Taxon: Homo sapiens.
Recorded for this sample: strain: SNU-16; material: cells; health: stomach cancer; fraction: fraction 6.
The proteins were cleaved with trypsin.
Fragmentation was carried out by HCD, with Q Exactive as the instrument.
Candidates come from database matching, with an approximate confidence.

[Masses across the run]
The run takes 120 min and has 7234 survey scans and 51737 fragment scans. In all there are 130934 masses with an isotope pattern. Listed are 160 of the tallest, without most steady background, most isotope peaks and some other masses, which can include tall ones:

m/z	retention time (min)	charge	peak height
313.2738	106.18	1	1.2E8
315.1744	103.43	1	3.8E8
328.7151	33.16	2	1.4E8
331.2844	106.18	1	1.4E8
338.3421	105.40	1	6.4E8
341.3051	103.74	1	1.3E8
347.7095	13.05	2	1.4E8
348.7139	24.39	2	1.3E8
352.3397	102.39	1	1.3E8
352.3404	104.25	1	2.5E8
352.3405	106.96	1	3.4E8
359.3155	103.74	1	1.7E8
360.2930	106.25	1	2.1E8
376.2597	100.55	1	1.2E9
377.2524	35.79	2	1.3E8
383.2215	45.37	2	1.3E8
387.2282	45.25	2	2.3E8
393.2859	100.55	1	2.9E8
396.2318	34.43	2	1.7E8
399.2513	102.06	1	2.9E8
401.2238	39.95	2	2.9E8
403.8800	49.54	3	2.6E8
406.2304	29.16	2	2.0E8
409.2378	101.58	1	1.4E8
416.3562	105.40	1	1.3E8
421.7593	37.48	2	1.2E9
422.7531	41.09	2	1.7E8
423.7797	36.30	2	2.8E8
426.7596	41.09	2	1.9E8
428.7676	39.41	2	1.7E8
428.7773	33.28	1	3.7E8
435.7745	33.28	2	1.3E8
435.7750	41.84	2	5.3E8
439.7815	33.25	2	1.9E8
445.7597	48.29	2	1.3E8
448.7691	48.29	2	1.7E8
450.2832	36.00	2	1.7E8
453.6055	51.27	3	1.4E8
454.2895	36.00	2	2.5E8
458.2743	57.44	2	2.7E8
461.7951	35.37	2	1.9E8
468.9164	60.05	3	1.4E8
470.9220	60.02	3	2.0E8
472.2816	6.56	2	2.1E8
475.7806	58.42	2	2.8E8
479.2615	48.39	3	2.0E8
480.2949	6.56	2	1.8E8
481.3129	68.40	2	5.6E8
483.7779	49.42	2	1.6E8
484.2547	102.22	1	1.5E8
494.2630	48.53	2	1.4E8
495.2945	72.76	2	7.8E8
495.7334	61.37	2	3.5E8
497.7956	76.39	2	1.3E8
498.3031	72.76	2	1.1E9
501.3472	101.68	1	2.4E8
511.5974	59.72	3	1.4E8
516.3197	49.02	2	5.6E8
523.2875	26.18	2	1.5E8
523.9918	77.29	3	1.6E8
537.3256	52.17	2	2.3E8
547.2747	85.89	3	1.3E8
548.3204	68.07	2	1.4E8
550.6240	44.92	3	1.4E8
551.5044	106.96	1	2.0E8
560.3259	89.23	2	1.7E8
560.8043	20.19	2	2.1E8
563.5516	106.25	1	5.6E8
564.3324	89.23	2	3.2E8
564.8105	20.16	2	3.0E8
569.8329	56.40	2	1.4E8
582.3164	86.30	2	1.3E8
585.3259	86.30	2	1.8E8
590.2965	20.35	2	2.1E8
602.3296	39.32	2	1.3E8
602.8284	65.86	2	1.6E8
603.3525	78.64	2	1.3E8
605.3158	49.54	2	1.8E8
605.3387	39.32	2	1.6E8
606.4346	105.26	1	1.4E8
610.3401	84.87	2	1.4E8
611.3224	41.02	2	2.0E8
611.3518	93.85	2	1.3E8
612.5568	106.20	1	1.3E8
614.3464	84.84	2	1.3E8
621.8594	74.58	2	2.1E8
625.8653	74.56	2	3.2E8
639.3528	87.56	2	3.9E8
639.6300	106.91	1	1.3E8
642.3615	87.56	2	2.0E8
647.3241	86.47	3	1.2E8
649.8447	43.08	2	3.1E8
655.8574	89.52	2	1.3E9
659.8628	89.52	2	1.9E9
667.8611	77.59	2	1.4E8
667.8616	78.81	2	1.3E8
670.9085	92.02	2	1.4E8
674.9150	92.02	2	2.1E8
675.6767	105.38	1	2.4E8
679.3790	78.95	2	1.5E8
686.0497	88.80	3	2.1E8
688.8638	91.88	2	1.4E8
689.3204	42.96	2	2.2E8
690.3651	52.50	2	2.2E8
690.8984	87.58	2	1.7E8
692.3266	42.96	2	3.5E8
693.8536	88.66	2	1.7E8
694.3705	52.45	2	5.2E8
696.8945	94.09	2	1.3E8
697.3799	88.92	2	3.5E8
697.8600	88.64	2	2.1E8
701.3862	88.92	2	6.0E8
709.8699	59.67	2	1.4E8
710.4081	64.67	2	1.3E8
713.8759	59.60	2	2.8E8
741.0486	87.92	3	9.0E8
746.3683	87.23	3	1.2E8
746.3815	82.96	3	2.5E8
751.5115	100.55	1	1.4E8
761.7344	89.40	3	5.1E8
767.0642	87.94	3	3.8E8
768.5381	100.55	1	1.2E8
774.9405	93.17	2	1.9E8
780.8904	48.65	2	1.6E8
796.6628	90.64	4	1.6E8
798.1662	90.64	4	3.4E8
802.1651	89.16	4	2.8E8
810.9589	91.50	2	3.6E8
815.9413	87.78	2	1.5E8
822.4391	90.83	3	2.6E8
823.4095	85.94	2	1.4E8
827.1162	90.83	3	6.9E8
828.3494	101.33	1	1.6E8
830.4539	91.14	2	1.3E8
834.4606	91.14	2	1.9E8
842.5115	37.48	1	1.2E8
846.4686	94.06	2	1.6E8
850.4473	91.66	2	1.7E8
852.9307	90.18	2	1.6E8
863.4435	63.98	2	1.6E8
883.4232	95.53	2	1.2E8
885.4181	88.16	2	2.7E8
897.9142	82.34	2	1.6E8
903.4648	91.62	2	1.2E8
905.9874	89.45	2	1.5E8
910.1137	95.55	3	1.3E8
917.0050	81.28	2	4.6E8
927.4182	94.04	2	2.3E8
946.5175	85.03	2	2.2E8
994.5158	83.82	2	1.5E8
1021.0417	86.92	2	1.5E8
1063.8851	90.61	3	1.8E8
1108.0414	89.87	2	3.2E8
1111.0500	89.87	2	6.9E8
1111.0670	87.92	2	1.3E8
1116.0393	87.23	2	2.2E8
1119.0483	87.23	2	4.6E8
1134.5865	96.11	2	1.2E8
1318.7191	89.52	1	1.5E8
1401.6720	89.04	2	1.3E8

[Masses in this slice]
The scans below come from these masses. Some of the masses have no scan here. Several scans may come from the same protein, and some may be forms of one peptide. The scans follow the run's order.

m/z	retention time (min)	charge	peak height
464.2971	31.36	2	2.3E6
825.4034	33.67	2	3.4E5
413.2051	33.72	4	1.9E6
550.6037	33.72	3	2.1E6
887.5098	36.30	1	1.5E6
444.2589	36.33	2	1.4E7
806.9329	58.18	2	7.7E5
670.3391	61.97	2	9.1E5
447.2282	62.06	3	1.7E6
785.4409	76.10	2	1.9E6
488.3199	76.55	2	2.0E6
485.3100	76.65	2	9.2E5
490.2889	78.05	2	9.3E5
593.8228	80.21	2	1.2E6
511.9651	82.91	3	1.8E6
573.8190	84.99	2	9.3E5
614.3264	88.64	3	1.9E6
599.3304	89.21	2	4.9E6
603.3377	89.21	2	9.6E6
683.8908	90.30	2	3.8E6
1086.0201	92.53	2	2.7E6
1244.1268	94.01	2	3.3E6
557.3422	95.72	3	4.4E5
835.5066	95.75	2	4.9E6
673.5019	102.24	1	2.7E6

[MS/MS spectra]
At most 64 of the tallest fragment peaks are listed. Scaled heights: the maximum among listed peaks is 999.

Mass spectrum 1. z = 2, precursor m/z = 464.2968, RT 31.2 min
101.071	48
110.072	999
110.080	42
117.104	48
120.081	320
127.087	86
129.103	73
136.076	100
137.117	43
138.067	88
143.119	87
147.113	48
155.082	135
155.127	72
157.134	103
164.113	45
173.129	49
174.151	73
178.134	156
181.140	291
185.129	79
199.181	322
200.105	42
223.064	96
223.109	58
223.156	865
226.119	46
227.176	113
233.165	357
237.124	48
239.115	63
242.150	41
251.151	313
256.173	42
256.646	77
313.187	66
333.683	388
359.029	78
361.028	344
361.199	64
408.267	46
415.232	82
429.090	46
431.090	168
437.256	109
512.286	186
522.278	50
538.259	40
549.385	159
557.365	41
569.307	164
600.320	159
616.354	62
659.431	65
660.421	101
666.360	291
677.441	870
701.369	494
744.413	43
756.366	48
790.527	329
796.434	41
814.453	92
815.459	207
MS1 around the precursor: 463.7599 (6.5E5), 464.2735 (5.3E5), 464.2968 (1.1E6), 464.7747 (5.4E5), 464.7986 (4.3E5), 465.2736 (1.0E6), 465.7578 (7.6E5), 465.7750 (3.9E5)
Explained peaks:
110.072,H immonium
677.441,y6
223.156,a2
790.527,y7
251.151,b2
181.140,y1
549.385,y5
660.421,y6-NH3
313.187,internal IQA
361.199,b3-H2O
616.354,b6-H2O
101.071,Q immonium
164.113,y1-NH3
Possible sequences:
1) HIQALAIR(+6)	0.99
Source protein: Insulin-degrading enzyme (IDE, P14735)

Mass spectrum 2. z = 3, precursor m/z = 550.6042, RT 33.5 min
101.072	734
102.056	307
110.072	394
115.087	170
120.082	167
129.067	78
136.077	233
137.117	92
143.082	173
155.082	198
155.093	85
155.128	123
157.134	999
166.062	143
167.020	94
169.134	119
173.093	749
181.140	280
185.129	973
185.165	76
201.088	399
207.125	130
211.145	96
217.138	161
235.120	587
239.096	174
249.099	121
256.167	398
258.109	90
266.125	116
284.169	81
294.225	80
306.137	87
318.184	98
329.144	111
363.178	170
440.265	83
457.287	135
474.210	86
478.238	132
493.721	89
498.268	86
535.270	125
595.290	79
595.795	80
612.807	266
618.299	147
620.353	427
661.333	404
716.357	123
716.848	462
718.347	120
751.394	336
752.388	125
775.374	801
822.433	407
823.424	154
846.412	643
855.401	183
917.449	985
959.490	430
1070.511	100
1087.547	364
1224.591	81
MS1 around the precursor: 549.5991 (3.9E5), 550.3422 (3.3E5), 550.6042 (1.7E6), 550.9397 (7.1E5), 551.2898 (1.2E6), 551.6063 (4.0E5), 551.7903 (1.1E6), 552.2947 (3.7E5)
Explained peaks:
173.093,a2
101.072,Q immonium
716.848,y11-NH3^2
959.490,y7
620.353,y4
822.433,y6
661.333,y10^2
201.088,b2
110.072,H immonium
1087.547,y8
751.394,y5
102.056,E immonium
181.140,y1
612.807,y9^2
136.077,Y immonium
363.178,internal QPH
457.287,y3
329.144,b3
1070.511,y8-NH3
440.265,y3-NH3
1224.591,y9
294.225,y2
Possible sequences:
1) AEQPHQHAMYYLR(+6)	0.99
Source protein: Insulin-degrading enzyme (IDE, P14735)

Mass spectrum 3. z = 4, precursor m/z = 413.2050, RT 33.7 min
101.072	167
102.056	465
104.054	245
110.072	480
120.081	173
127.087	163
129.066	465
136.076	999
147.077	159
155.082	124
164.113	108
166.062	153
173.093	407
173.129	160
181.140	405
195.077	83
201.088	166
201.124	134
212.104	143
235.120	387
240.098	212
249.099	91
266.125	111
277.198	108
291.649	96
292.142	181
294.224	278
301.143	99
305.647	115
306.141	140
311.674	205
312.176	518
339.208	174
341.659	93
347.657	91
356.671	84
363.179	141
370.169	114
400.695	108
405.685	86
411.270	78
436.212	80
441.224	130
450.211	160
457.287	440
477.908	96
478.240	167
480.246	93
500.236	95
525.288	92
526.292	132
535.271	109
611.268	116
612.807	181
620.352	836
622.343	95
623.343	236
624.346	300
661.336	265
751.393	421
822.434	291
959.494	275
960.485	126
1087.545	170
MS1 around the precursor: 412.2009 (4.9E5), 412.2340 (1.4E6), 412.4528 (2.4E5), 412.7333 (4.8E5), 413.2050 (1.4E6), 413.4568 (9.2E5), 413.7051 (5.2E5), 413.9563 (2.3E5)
Same neutral mass as scan 2, in a different charge state and at about the same time. Recurring here: that scan's y3, y4, y5, y6, y7, y8, y9^2 and y10^2.
Explained peaks:
136.076,Y immonium
620.352,y4
110.072,H immonium
102.056,E immonium
457.287,y3
751.393,y5
173.093,a2
181.140,y1
235.120,internal PH
822.434,y6
294.224,y2
959.494,y7
661.336,y10^2
104.054,M immonium
612.807,y9^2
1087.545,y8
101.072,Q immonium
201.088,b2
450.211,b8^2
363.179,internal QPH
441.224,y10^3
266.125,internal HQ
164.113,y1-NH3
277.198,y2-NH3
500.236,internal PHQH
480.246,y7^2
405.685,b7-H2O^2
Possible sequences:
1) AEQPHQHAMYYLR(+6)	0.99
Source protein: Insulin-degrading enzyme (IDE, P14735)

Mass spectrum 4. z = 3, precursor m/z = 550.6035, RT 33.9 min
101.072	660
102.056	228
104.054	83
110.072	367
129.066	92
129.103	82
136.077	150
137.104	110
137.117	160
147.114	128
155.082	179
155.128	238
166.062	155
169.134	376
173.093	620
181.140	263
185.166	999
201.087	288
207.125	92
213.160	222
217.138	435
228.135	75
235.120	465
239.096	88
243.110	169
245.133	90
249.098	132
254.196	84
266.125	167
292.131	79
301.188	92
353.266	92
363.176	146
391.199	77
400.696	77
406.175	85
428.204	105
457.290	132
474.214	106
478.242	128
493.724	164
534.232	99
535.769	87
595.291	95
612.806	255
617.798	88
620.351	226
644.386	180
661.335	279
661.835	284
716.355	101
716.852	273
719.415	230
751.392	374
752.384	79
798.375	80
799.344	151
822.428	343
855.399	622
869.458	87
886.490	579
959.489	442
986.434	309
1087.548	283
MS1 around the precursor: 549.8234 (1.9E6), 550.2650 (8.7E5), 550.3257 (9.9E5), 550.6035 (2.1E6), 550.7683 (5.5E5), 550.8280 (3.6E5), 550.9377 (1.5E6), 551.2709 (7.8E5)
The same precursor as scan 2 and at about the same time. The peaks in common include that scan's y3, y4, y5, y6, y7, y8, y9^2 and y10^2.
Explained peaks:
101.072,Q immonium
173.093,a2
959.489,y7
751.392,y5
110.072,H immonium
822.428,y6
201.087,b2
661.835,y10^2 iso1
1087.548,y8
661.335,y10^2
716.852,y11-NH3^2
181.140,y1
612.806,y9^2
102.056,E immonium
620.351,y4
136.077,Y immonium
363.176,internal QPH
457.290,y3
535.769,y8-NH3^2
406.175,b7-NH3^2
104.054,M immonium
Possible sequences:
1) AEQPHQHAMYYLR(+6)	0.99
Source protein: Insulin-degrading enzyme (IDE, P14735)

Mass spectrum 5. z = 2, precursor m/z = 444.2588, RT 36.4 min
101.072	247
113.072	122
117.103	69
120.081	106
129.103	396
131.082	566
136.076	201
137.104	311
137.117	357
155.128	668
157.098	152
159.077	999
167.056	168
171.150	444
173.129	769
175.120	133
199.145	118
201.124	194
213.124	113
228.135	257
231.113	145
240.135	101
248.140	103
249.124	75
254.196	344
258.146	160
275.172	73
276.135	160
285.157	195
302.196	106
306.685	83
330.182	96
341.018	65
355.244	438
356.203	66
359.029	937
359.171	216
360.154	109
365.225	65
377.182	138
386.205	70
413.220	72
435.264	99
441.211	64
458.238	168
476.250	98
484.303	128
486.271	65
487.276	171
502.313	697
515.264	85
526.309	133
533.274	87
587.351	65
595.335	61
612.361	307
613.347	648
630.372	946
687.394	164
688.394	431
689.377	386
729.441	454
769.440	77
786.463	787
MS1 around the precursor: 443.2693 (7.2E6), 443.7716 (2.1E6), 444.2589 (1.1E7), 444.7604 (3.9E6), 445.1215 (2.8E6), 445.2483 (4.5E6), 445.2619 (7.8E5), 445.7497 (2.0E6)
Explained peaks:
159.077,b2
630.372,y5
786.463,y7
173.129,internal TV-CO
502.313,y4
155.128,y1
613.347,y5-NH3
131.082,a2
729.441,y6
355.244,y3
129.103,internal GV-CO
137.117,y1-H2O
254.196,y2
612.361,y5-H2O
228.135,internal VQ
101.072,Q immonium
359.171,internal QFT-H2O
285.157,internal GVQ
201.124,internal TV
258.146,b3
276.135,internal QF
157.098,internal GV
231.113,internal FT-H2O
377.182,internal QFT
484.303,y4-H2O
120.081,F immonium
248.140,internal QF-CO
240.135,b3-H2O
476.250,internal VQFT
533.274,b5
515.264,b5-H2O
306.685,y5-H2O^2
769.440,y7-NH3
249.124,internal FT
386.205,b4
365.225,y6^2
Possible sequences:
1) TGVQFTVK(+8)	0.99
Source protein: Signal transducer and activator of transcription 1-alpha/beta (STAT1, P42224)

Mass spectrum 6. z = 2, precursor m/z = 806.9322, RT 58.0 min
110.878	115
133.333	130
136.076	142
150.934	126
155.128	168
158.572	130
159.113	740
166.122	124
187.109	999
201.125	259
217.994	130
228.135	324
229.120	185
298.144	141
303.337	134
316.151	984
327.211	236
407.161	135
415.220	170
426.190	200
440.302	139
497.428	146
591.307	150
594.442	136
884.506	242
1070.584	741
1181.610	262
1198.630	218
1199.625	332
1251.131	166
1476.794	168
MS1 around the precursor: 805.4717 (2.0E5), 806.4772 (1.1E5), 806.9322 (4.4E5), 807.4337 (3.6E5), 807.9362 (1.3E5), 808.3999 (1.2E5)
Explained peaks:
187.109,b2
316.151,b3
1070.584,y10
159.113,a2
228.135,internal VQ
1181.610,y11-NH3
201.125,internal VE-CO
327.211,y3
1198.630,y11
229.120,internal VE
415.220,b4
155.128,y1
591.307,y11-NH3^2
298.144,b3-H2O
440.302,y4
Possible sequences:
1) SVEVQGETETIIATK(+8)	0.99
Source protein: General vesicular transport factor p115 (USO1, O60763)

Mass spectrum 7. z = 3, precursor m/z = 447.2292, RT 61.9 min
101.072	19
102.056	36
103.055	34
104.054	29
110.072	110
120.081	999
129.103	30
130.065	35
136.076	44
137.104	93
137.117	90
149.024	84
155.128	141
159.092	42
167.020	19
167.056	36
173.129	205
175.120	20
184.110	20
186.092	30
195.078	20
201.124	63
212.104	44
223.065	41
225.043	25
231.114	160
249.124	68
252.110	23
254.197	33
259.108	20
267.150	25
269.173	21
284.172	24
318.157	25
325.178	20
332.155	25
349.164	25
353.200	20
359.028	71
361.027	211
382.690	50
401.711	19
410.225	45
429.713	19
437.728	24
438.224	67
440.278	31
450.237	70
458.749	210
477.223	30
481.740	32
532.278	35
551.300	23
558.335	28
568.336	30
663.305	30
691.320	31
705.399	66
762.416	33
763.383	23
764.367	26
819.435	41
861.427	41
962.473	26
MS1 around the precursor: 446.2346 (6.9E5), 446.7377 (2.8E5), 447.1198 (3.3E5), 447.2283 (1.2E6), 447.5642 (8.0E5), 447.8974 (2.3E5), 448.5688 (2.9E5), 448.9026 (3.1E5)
Explained peaks:
120.081,F immonium
458.749,y7^2
155.128,y1
110.072,H immonium
137.117,y1-H2O
450.237,y7-NH3^2
249.124,a2
705.399,y5
410.225,y6^2
212.104,internal PN
159.092,W immonium
819.435,y6
102.056,a1
532.278,y8^2
254.197,y2
440.278,y3
477.223,internal PNHQ
663.305,internal PNHQW
568.336,y4
349.164,internal PNH
551.300,y4-NH3
252.110,internal NH
353.200,y5^2
259.108,b2-H2O
184.110,internal PN-CO
401.711,y6-NH3^2
101.072,Q immonium
Possible sequences:
1) EFFPNHQWVK(+8)	0.99
Source protein: Tyrosine-protein phosphatase non-receptor type 1 (PTPN1, P18031)

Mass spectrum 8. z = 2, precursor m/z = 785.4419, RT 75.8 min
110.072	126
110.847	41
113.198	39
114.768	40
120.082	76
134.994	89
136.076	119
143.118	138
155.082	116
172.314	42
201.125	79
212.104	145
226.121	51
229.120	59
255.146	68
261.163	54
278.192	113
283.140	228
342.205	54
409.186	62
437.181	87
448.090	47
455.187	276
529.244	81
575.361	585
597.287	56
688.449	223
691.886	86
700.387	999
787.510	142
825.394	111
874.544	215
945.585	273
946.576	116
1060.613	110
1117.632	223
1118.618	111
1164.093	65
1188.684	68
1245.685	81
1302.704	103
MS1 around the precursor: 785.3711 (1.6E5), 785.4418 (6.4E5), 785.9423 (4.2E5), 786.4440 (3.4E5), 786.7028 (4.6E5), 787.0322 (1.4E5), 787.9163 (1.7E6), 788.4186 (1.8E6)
Explained peaks:
700.387,y15^2
575.361,y5
455.187,internal PGGAGD
945.585,y9
283.140,internal PGGA
688.449,y6
1117.632,y11
874.544,y8
212.104,internal PGG
787.510,y7
143.118,a2
155.082,internal PG
278.192,y2
1060.613,y10
1302.704,y14
1245.685,y13
201.125,internal SL
1188.684,y12
261.163,y2-NH3
Possible sequences:
1) AVPGGAGDASVLPSLPR(+6)	0.99
Source protein: Regulator of microtubule dynamics protein 3 (RMDN3, Q96TC7)

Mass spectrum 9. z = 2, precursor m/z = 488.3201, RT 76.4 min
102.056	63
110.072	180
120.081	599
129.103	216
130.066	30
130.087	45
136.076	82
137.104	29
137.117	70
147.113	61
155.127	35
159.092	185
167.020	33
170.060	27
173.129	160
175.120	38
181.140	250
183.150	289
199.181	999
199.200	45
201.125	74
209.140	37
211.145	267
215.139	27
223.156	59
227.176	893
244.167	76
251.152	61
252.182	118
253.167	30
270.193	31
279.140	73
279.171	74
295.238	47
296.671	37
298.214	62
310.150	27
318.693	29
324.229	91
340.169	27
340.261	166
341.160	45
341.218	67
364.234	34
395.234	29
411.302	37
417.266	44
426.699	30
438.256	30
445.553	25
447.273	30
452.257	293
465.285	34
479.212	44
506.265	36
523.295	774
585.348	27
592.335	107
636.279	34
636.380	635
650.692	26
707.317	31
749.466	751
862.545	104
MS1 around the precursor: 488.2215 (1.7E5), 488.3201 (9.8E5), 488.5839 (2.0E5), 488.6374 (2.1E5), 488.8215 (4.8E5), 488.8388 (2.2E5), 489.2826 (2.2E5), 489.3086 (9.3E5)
Explained peaks:
199.181,a2
227.176,b2
523.295,y5
749.466,y7
636.380,y6
452.257,y4
181.140,y1
340.261,b3
862.545,y8
279.140,y2-NH3
341.218,internal LAGV
298.214,internal LLA
506.265,y5-NH3
395.234,y3
318.693,y6^2
Possible sequences:
1) LLLLAGVDR(+6)	0.99
Source protein: Protein phosphatase methylesterase 1 (PPME1, Q9Y570)

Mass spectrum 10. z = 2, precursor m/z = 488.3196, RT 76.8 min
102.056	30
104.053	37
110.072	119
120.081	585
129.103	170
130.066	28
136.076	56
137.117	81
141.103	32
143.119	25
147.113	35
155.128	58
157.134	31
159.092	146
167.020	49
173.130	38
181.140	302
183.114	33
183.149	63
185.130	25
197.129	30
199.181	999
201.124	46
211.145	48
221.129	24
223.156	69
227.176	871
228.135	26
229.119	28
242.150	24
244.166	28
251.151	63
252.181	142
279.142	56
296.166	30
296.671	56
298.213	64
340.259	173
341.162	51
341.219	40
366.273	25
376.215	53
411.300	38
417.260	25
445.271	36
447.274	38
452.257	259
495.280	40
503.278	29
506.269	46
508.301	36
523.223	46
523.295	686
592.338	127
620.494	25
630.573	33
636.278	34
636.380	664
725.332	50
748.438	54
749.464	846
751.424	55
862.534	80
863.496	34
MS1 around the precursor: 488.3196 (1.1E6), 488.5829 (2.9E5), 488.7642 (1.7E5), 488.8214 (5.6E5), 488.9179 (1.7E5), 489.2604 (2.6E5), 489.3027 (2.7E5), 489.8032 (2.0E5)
The same precursor as scan 9 and at about the same time. Shared peaks include that scan's b2, b3, y1, y4, y5, y6 and y7.
Explained peaks:
199.181,a2
227.176,b2
749.464,y7
523.295,y5
636.380,y6
181.140,y1
452.257,y4
340.259,b3
298.213,internal LLA
279.142,y2-NH3
506.269,y5-NH3
341.219,internal LAGV
411.300,internal LLLA
157.134,internal LA-CO
296.166,y2
228.135,internal AGV
185.130,internal LA
242.150,internal LAG
Possible sequences:
1) LLLLAGVDR(+6)	0.99
Source protein: Protein phosphatase methylesterase 1 (PPME1, Q9Y570)

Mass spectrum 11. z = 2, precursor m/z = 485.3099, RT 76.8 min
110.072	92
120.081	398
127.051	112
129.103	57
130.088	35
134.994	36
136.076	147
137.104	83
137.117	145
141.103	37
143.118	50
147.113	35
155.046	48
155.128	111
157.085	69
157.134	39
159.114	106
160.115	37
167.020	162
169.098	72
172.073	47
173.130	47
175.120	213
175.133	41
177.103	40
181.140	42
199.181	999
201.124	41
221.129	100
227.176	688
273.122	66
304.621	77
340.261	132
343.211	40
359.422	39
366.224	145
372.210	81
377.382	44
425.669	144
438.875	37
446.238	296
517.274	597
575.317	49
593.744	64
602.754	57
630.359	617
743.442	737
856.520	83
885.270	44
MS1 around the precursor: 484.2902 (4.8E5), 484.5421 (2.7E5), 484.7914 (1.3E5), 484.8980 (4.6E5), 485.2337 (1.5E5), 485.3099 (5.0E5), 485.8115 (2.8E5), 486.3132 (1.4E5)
Against scan 10, this peptide measures about 6.02 Da lighter. The peaks in common include that scan's b2 and b3. Moved by the same mass: scan 10's y1 to 175.120, y4 to 446.238, y5 to 517.274, y6 to 630.359, y7 to 743.442.
Explained peaks:
199.181,a2
743.442,y7
227.176,b2
630.359,y6
517.274,y5
446.238,y4
175.120,y1
340.261,b3
856.520,y8
273.122,y2-NH3
Possible sequences:
1) LLLLAGVDR	0.99
Source protein: Protein phosphatase methylesterase 1 (PPME1, Q9Y570)

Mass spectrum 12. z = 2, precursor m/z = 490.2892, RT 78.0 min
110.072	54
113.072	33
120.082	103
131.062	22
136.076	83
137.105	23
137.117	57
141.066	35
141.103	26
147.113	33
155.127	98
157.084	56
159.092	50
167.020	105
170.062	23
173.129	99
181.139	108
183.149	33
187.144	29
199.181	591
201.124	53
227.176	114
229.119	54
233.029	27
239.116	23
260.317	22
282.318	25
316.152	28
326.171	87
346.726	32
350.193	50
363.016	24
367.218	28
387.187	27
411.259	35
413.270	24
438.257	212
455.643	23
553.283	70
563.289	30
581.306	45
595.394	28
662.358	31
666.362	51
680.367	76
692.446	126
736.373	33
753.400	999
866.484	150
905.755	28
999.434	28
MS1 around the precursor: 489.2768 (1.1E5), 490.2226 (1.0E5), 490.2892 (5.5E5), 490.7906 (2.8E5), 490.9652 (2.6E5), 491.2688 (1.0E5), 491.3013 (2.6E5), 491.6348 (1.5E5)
Explained peaks:
753.400,y6
199.181,a2
438.257,y3
866.484,y7
227.176,b2
181.139,y1
173.129,internal IS-CO
553.283,y4
229.119,internal LD
201.124,internal IS
666.362,y5
159.092,W immonium
350.193,y2-NH3
736.373,y6-NH3
367.218,y2
316.152,internal SLD
387.187,internal SLDA
Possible sequences:
1) IISLDAWR(+6)	0.99
Source protein: 5'-3' exoribonuclease 1 (XRN1, Q8IZH2)

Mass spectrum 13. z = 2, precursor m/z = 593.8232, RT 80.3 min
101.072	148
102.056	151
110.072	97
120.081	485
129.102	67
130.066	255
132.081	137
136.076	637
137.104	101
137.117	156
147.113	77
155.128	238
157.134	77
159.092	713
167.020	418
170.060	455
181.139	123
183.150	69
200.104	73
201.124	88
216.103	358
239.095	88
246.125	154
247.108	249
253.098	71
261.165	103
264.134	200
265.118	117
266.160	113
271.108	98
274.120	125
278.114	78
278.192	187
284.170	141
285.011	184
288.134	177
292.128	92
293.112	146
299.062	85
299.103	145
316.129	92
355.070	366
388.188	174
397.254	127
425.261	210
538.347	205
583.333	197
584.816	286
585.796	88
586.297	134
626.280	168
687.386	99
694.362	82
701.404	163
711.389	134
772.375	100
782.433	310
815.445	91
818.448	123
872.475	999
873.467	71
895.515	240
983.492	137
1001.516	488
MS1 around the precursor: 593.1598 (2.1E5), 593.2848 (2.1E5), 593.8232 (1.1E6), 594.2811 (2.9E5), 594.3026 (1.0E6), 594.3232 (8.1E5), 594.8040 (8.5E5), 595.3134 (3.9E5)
Explained peaks:
159.092,W immonium
136.076,Y immonium
782.433,y6
584.816,p-H2O^2
895.515,y7
155.128,y1
264.134,a2
583.333,y4
388.188,b3-NH3
137.117,y1-H2O
102.056,E immonium
101.072,a1
284.170,y2
711.389,y5
586.297,b5-H2O
397.254,y3
274.120,b2-H2O
266.160,y2-H2O
772.375,b6-H2O
292.128,b2
694.362,y5-NH3
Possible sequences:
1) QYLAQWLEK(+8)	0.99
Source protein: Signal transducer and activator of transcription 1-alpha/beta (STAT1, P42224)

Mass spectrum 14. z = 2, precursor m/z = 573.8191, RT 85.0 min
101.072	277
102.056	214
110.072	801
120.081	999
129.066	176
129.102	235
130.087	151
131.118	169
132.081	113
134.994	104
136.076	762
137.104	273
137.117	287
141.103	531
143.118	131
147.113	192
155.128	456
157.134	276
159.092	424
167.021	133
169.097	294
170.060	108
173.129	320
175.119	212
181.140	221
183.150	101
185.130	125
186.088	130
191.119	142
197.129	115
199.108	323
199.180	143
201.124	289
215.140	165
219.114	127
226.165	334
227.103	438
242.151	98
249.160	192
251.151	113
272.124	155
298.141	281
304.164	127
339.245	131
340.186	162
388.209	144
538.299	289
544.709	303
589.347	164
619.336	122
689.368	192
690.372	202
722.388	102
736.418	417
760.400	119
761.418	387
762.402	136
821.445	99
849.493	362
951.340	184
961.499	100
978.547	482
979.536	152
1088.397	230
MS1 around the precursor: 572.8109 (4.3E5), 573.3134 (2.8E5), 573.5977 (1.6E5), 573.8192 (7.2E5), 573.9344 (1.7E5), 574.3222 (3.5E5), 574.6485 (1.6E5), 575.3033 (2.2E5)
Explained peaks:
120.081,F immonium
136.076,Y immonium
141.103,a2
978.547,y8
155.128,y1
736.418,y6
849.493,y7
226.165,y2
169.097,b2
538.299,y9^2
137.117,y1-H2O
298.141,b3
102.056,E immonium
589.347,y5
340.186,internal PEL
339.245,y3
961.499,y8-NH3
Possible sequences:
1) APELFSYIAK(+8)	0.99
Source protein: 5'-3' exoribonuclease 1 (XRN1, Q8IZH2)

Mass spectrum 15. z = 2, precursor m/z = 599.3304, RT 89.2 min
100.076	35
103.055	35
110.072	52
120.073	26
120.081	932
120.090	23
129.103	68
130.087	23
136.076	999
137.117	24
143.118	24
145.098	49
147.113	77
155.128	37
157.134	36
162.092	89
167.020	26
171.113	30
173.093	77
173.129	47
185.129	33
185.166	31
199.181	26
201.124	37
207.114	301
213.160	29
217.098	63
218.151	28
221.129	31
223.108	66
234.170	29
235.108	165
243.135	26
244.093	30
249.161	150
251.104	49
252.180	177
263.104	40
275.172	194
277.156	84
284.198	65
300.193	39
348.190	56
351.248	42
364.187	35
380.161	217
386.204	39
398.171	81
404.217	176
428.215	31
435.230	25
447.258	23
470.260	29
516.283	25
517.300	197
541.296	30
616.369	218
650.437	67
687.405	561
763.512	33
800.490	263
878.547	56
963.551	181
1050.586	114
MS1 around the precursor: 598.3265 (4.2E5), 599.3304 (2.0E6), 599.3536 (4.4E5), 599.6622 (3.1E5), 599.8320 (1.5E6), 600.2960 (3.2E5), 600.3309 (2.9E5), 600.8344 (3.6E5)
Explained peaks:
136.076,Y immonium
120.081,F immonium
687.405,y7
207.114,a2
800.490,y8
616.369,y6
380.161,b3-H2O
517.300,y5
275.172,y3
963.551,y9
404.217,y4
235.108,b2
249.161,internal YL-CO
1050.586,y10
277.156,internal YL
398.171,b3
147.113,y1
129.103,y1-H2O
223.108,internal SY-CO
284.198,internal LAV
217.098,b2-H2O
348.190,internal YLA
251.104,internal SY
386.204,y4-H2O
201.124,y2-NH3
157.134,internal LA-CO
364.187,internal SYL
185.129,internal LA
185.166,internal VI-CO
171.113,internal AV
213.160,internal VI
218.151,y2
243.135,internal IE
143.118,internal AV-CO
130.087,y1-NH3
Possible sequences:
1) FSYLAVIEGAK	0.99
Source protein: Tyrosine-protein phosphatase non-receptor type 1 (PTPN1, P18031)

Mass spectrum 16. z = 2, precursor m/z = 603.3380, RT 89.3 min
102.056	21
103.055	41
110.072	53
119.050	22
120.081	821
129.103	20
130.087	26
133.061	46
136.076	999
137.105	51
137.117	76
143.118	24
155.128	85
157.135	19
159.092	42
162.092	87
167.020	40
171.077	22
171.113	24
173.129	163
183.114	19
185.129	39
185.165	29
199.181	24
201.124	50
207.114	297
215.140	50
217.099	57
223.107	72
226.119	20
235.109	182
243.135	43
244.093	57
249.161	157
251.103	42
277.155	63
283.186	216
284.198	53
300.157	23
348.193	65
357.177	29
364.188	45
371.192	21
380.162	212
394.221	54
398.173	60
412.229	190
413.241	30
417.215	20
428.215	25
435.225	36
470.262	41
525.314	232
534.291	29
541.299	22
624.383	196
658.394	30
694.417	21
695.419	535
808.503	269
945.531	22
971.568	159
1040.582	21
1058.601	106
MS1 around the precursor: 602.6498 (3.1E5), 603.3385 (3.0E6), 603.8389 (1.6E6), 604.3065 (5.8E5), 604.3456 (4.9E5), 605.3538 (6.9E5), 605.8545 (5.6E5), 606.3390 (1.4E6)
Relative to scan 15, this peptide measures about 8.02 Da heavier. Recurring here: that scan's b2 and b3. Moved by the same mass: that scan's y1 to 155.128, y3 to 283.186, y4 to 412.229, y5 to 525.314, y6 to 624.383.
Explained peaks:
136.076,Y immonium
120.081,F immonium
695.419,y7
207.114,a2
808.503,y8
525.314,y5
283.186,y3
380.162,b3-H2O
624.383,y6
412.229,y4
235.109,b2
971.568,y9
249.161,internal YL-CO
1058.601,y10
155.128,y1
137.117,y1-H2O
223.107,internal SY-CO
348.193,internal YLA
277.155,internal YL
398.173,b3
217.099,b2-H2O
394.221,y4-H2O
284.198,internal LAV
215.140,internal IE-CO
364.188,internal SYL
243.135,internal IE
251.103,internal SY
185.129,internal LA
435.225,internal SYLA
413.241,internal AVIE
171.113,internal AV
143.118,internal AV-CO
300.157,internal IEG
1040.582,y10-H2O
371.192,internal IEGA
102.056,E immonium
157.135,internal LA-CO
Possible sequences:
1) FSYLAVIEGAK(+8)	0.99
Source protein: Tyrosine-protein phosphatase non-receptor type 1 (PTPN1, P18031)

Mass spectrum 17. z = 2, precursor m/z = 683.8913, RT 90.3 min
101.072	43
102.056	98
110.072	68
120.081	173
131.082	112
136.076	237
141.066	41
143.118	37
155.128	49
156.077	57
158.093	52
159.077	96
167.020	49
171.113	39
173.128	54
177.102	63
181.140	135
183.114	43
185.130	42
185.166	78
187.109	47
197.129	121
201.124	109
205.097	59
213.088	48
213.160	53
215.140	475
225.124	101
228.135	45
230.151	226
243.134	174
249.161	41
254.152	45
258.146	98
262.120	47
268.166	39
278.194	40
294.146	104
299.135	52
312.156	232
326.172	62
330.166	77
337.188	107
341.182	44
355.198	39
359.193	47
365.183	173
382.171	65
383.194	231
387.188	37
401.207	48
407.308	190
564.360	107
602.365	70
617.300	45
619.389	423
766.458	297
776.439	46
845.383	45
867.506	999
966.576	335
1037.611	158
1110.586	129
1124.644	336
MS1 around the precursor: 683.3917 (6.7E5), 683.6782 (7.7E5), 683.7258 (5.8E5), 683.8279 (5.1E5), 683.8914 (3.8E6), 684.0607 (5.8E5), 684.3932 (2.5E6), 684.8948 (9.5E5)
Explained peaks:
867.506,y7
215.140,a2
619.389,y5
1124.644,y10
966.576,y8
766.458,y6
312.156,b3-H2O
383.194,b4-H2O
407.308,y3
243.134,b2
120.081,F immonium
1037.611,y9
181.140,y1
131.082,internal SA-CO
201.124,internal LS
225.124,b2-H2O
258.146,internal SAV
102.056,a1
159.077,internal SA
330.166,b3
602.365,y5-NH3
326.172,internal PDI
173.128,internal LS-CO
213.088,internal PD
401.207,b4
359.193,internal SAVT
183.114,internal LS-H2O
141.066,internal SA-H2O
171.113,internal AV
143.118,internal AV-CO
Possible sequences:
1) ELSAVTFPDIIR(+6)	0.99
Source protein: Signal transducer and activator of transcription 1-alpha/beta (STAT1, P42224)

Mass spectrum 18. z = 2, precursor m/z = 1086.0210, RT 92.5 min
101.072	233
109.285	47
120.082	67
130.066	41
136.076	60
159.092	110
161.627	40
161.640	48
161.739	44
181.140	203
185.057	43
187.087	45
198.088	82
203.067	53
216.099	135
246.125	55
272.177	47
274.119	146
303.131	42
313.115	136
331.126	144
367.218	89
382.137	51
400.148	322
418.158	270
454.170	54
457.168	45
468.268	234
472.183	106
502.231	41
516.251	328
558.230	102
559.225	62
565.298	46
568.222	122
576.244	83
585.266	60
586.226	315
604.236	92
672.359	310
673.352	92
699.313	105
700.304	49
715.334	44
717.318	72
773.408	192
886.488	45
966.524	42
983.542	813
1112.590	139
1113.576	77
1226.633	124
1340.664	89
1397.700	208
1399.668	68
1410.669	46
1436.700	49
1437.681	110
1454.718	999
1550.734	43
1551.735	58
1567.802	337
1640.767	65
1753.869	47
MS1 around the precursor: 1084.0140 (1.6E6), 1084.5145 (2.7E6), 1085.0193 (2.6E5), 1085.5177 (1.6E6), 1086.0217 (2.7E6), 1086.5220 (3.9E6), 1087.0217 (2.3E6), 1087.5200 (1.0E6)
Explained peaks:
1454.718,y13
983.542,y8
1567.802,y14
400.148,b4-H2O
586.226,b5-H2O
672.359,y5
418.158,b4
468.268,y3
101.072,Q immonium
1397.700,y12
181.140,y1
773.408,y6
274.119,internal SW
331.126,b3
1112.590,y9
313.115,b3-H2O
216.099,internal SQ
1226.633,y10
159.092,W immonium
1437.681,y13-NH3
699.313,b6-H2O
604.236,b5
1340.664,y11
367.218,y2
576.244,a5
198.088,internal SQ-H2O
717.318,b6
120.082,F immonium
246.125,internal SW-CO
203.067,b2
700.304,b6-NH3
1436.700,y13-H2O
1753.869,y15
886.488,y7
185.057,b2-H2O
303.131,a3
966.524,y8-NH3
Possible sequences:
1) DSQSWIGGNNEPLTGFTWR(+6)	0.99
Source protein: Atlastin-2 (ATL2, Q8NHH9)

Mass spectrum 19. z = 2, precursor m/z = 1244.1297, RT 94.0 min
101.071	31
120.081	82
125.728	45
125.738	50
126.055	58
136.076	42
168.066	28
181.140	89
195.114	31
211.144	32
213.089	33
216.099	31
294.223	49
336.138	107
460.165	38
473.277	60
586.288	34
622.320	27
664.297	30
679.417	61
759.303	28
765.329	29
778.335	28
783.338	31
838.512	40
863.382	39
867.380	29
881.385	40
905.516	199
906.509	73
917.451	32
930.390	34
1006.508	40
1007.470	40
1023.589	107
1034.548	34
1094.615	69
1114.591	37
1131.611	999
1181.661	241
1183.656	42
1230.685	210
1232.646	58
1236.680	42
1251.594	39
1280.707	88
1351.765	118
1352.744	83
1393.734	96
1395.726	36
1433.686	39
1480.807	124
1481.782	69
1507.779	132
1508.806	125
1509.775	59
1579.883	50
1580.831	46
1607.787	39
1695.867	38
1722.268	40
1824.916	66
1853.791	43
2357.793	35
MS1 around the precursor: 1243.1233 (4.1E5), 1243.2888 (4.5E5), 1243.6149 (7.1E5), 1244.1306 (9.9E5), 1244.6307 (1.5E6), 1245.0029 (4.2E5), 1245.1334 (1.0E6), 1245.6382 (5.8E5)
Explained peaks:
1181.661,y12
1480.807,y15
1351.765,y14
336.138,b3
1023.589,y10
181.140,y1
120.081,F immonium
1094.615,y11
1579.883,y16
294.223,y2
838.512,y8
460.165,internal SQED
101.071,Q immonium
Possible sequences:
1) GMFLSQEDVEAVSANATAATTVLR(+6)	0.90
Source protein: REST corepressor 1 (RCOR1, Q9UKL0)

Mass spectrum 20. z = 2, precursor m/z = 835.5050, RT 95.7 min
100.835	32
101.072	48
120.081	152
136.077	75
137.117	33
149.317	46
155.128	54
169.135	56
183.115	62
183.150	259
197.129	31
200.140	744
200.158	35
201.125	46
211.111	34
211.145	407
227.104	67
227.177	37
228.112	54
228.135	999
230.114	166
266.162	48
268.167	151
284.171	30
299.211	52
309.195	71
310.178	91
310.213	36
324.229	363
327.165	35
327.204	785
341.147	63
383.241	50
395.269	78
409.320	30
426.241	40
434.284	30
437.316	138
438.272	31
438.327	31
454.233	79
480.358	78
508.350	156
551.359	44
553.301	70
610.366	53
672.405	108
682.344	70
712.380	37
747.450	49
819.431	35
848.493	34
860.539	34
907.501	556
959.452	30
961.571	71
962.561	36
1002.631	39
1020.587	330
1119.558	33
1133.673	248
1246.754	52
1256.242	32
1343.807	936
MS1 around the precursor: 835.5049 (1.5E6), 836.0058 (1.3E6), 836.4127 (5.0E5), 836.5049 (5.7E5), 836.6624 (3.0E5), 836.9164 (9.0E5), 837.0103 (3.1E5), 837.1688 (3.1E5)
Explained peaks:
228.135,b2
1343.807,y12
327.204,b3
200.140,a2
907.501,y8
211.145,internal PL
324.229,internal PLL
1020.587,y9
183.150,internal PL-CO
1133.673,y10
508.350,internal PLLLA
437.316,internal PLLL
672.405,y12^2
310.178,b3-NH3
454.233,internal PENL
395.269,internal LLAP
309.195,b3-H2O
553.301,internal PENLV
682.344,internal PENLVE
227.104,internal PE
341.147,internal PEN
169.135,internal VP-CO
155.128,y1
610.366,y5
1246.754,y11
299.211,a3
383.241,y3
266.162,y2-H2O
227.177,internal LL
310.213,internal LVP
819.431,y7-NH3
211.111,b2-NH3
137.117,y1-H2O
197.129,internal VP
284.171,y2
Possible sequences:
1) NLVPLLLAPENLVEK(+8)	0.99
Source protein: Atlastin-2 (ATL2, Q8NHH9)

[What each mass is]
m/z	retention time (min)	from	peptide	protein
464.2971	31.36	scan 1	HIQALAIR(+6)	IDE
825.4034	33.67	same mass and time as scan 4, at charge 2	AEQPHQHAMYYLR(+6)	IDE
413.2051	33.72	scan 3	AEQPHQHAMYYLR(+6)	IDE
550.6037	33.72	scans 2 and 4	AEQPHQHAMYYLR(+6)	IDE
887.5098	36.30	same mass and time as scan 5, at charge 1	TGVQFTVK(+8)	STAT1
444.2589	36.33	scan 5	TGVQFTVK(+8)	STAT1
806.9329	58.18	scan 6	SVEVQGETETIIATK(+8)	USO1
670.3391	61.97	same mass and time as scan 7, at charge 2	EFFPNHQWVK(+8)	PTPN1
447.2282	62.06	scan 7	EFFPNHQWVK(+8)	PTPN1
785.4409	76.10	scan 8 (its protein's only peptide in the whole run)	AVPGGAGDASVLPSLPR(+6)	RMDN3 (rests on one peptide)
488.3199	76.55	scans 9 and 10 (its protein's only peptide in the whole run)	LLLLAGVDR(+6)	PPME1 (rests on one peptide)
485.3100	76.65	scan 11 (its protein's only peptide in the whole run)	LLLLAGVDR	PPME1 (rests on one peptide)
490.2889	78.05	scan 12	IISLDAWR(+6)	XRN1
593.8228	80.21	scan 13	QYLAQWLEK(+8)	STAT1
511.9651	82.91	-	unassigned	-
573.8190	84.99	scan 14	APELFSYIAK(+8)	XRN1
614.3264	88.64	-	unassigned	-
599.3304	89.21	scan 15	FSYLAVIEGAK	PTPN1
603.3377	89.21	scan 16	FSYLAVIEGAK(+8)	PTPN1
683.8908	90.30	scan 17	ELSAVTFPDIIR(+6)	STAT1
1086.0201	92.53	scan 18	DSQSWIGGNNEPLTGFTWR(+6)	ATL2
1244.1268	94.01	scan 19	GMFLSQEDVEAVSANATAATTVLR(+6)	RCOR1
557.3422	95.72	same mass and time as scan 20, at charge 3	NLVPLLLAPENLVEK(+8)	ATL2
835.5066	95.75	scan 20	NLVPLLLAPENLVEK(+8)	ATL2
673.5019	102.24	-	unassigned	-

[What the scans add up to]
- Scans 1, 2, 3 and 4: 2 peptides of Insulin-degrading enzyme (IDE, P14735). These scans cover residues 675-687 and 885-892 of its 1019 residues.
- Scans 5, 13 and 17: 3 peptides of Signal transducer and activator of transcription 1-alpha/beta (STAT1, P42224). These scans cover residues 32-40, 337-344 and 638-649 of its 750 residues.
- Scans 7, 15 and 16: 2 peptides of Tyrosine-protein phosphatase non-receptor type 1 (PTPN1, P18031). These scans cover residues 269-279 and 326-335 of its 435 residues.
- Scans 12 and 14: 2 peptides of 5'-3' exoribonuclease 1 (XRN1, Q8IZH2). These scans cover residues 631-638 and 994-1003 of its 1706 residues.
- Scans 18 and 20: 2 peptides of Atlastin-2 (ATL2, Q8NHH9). These scans cover residues 122-140 and 326-340 of its 583 residues.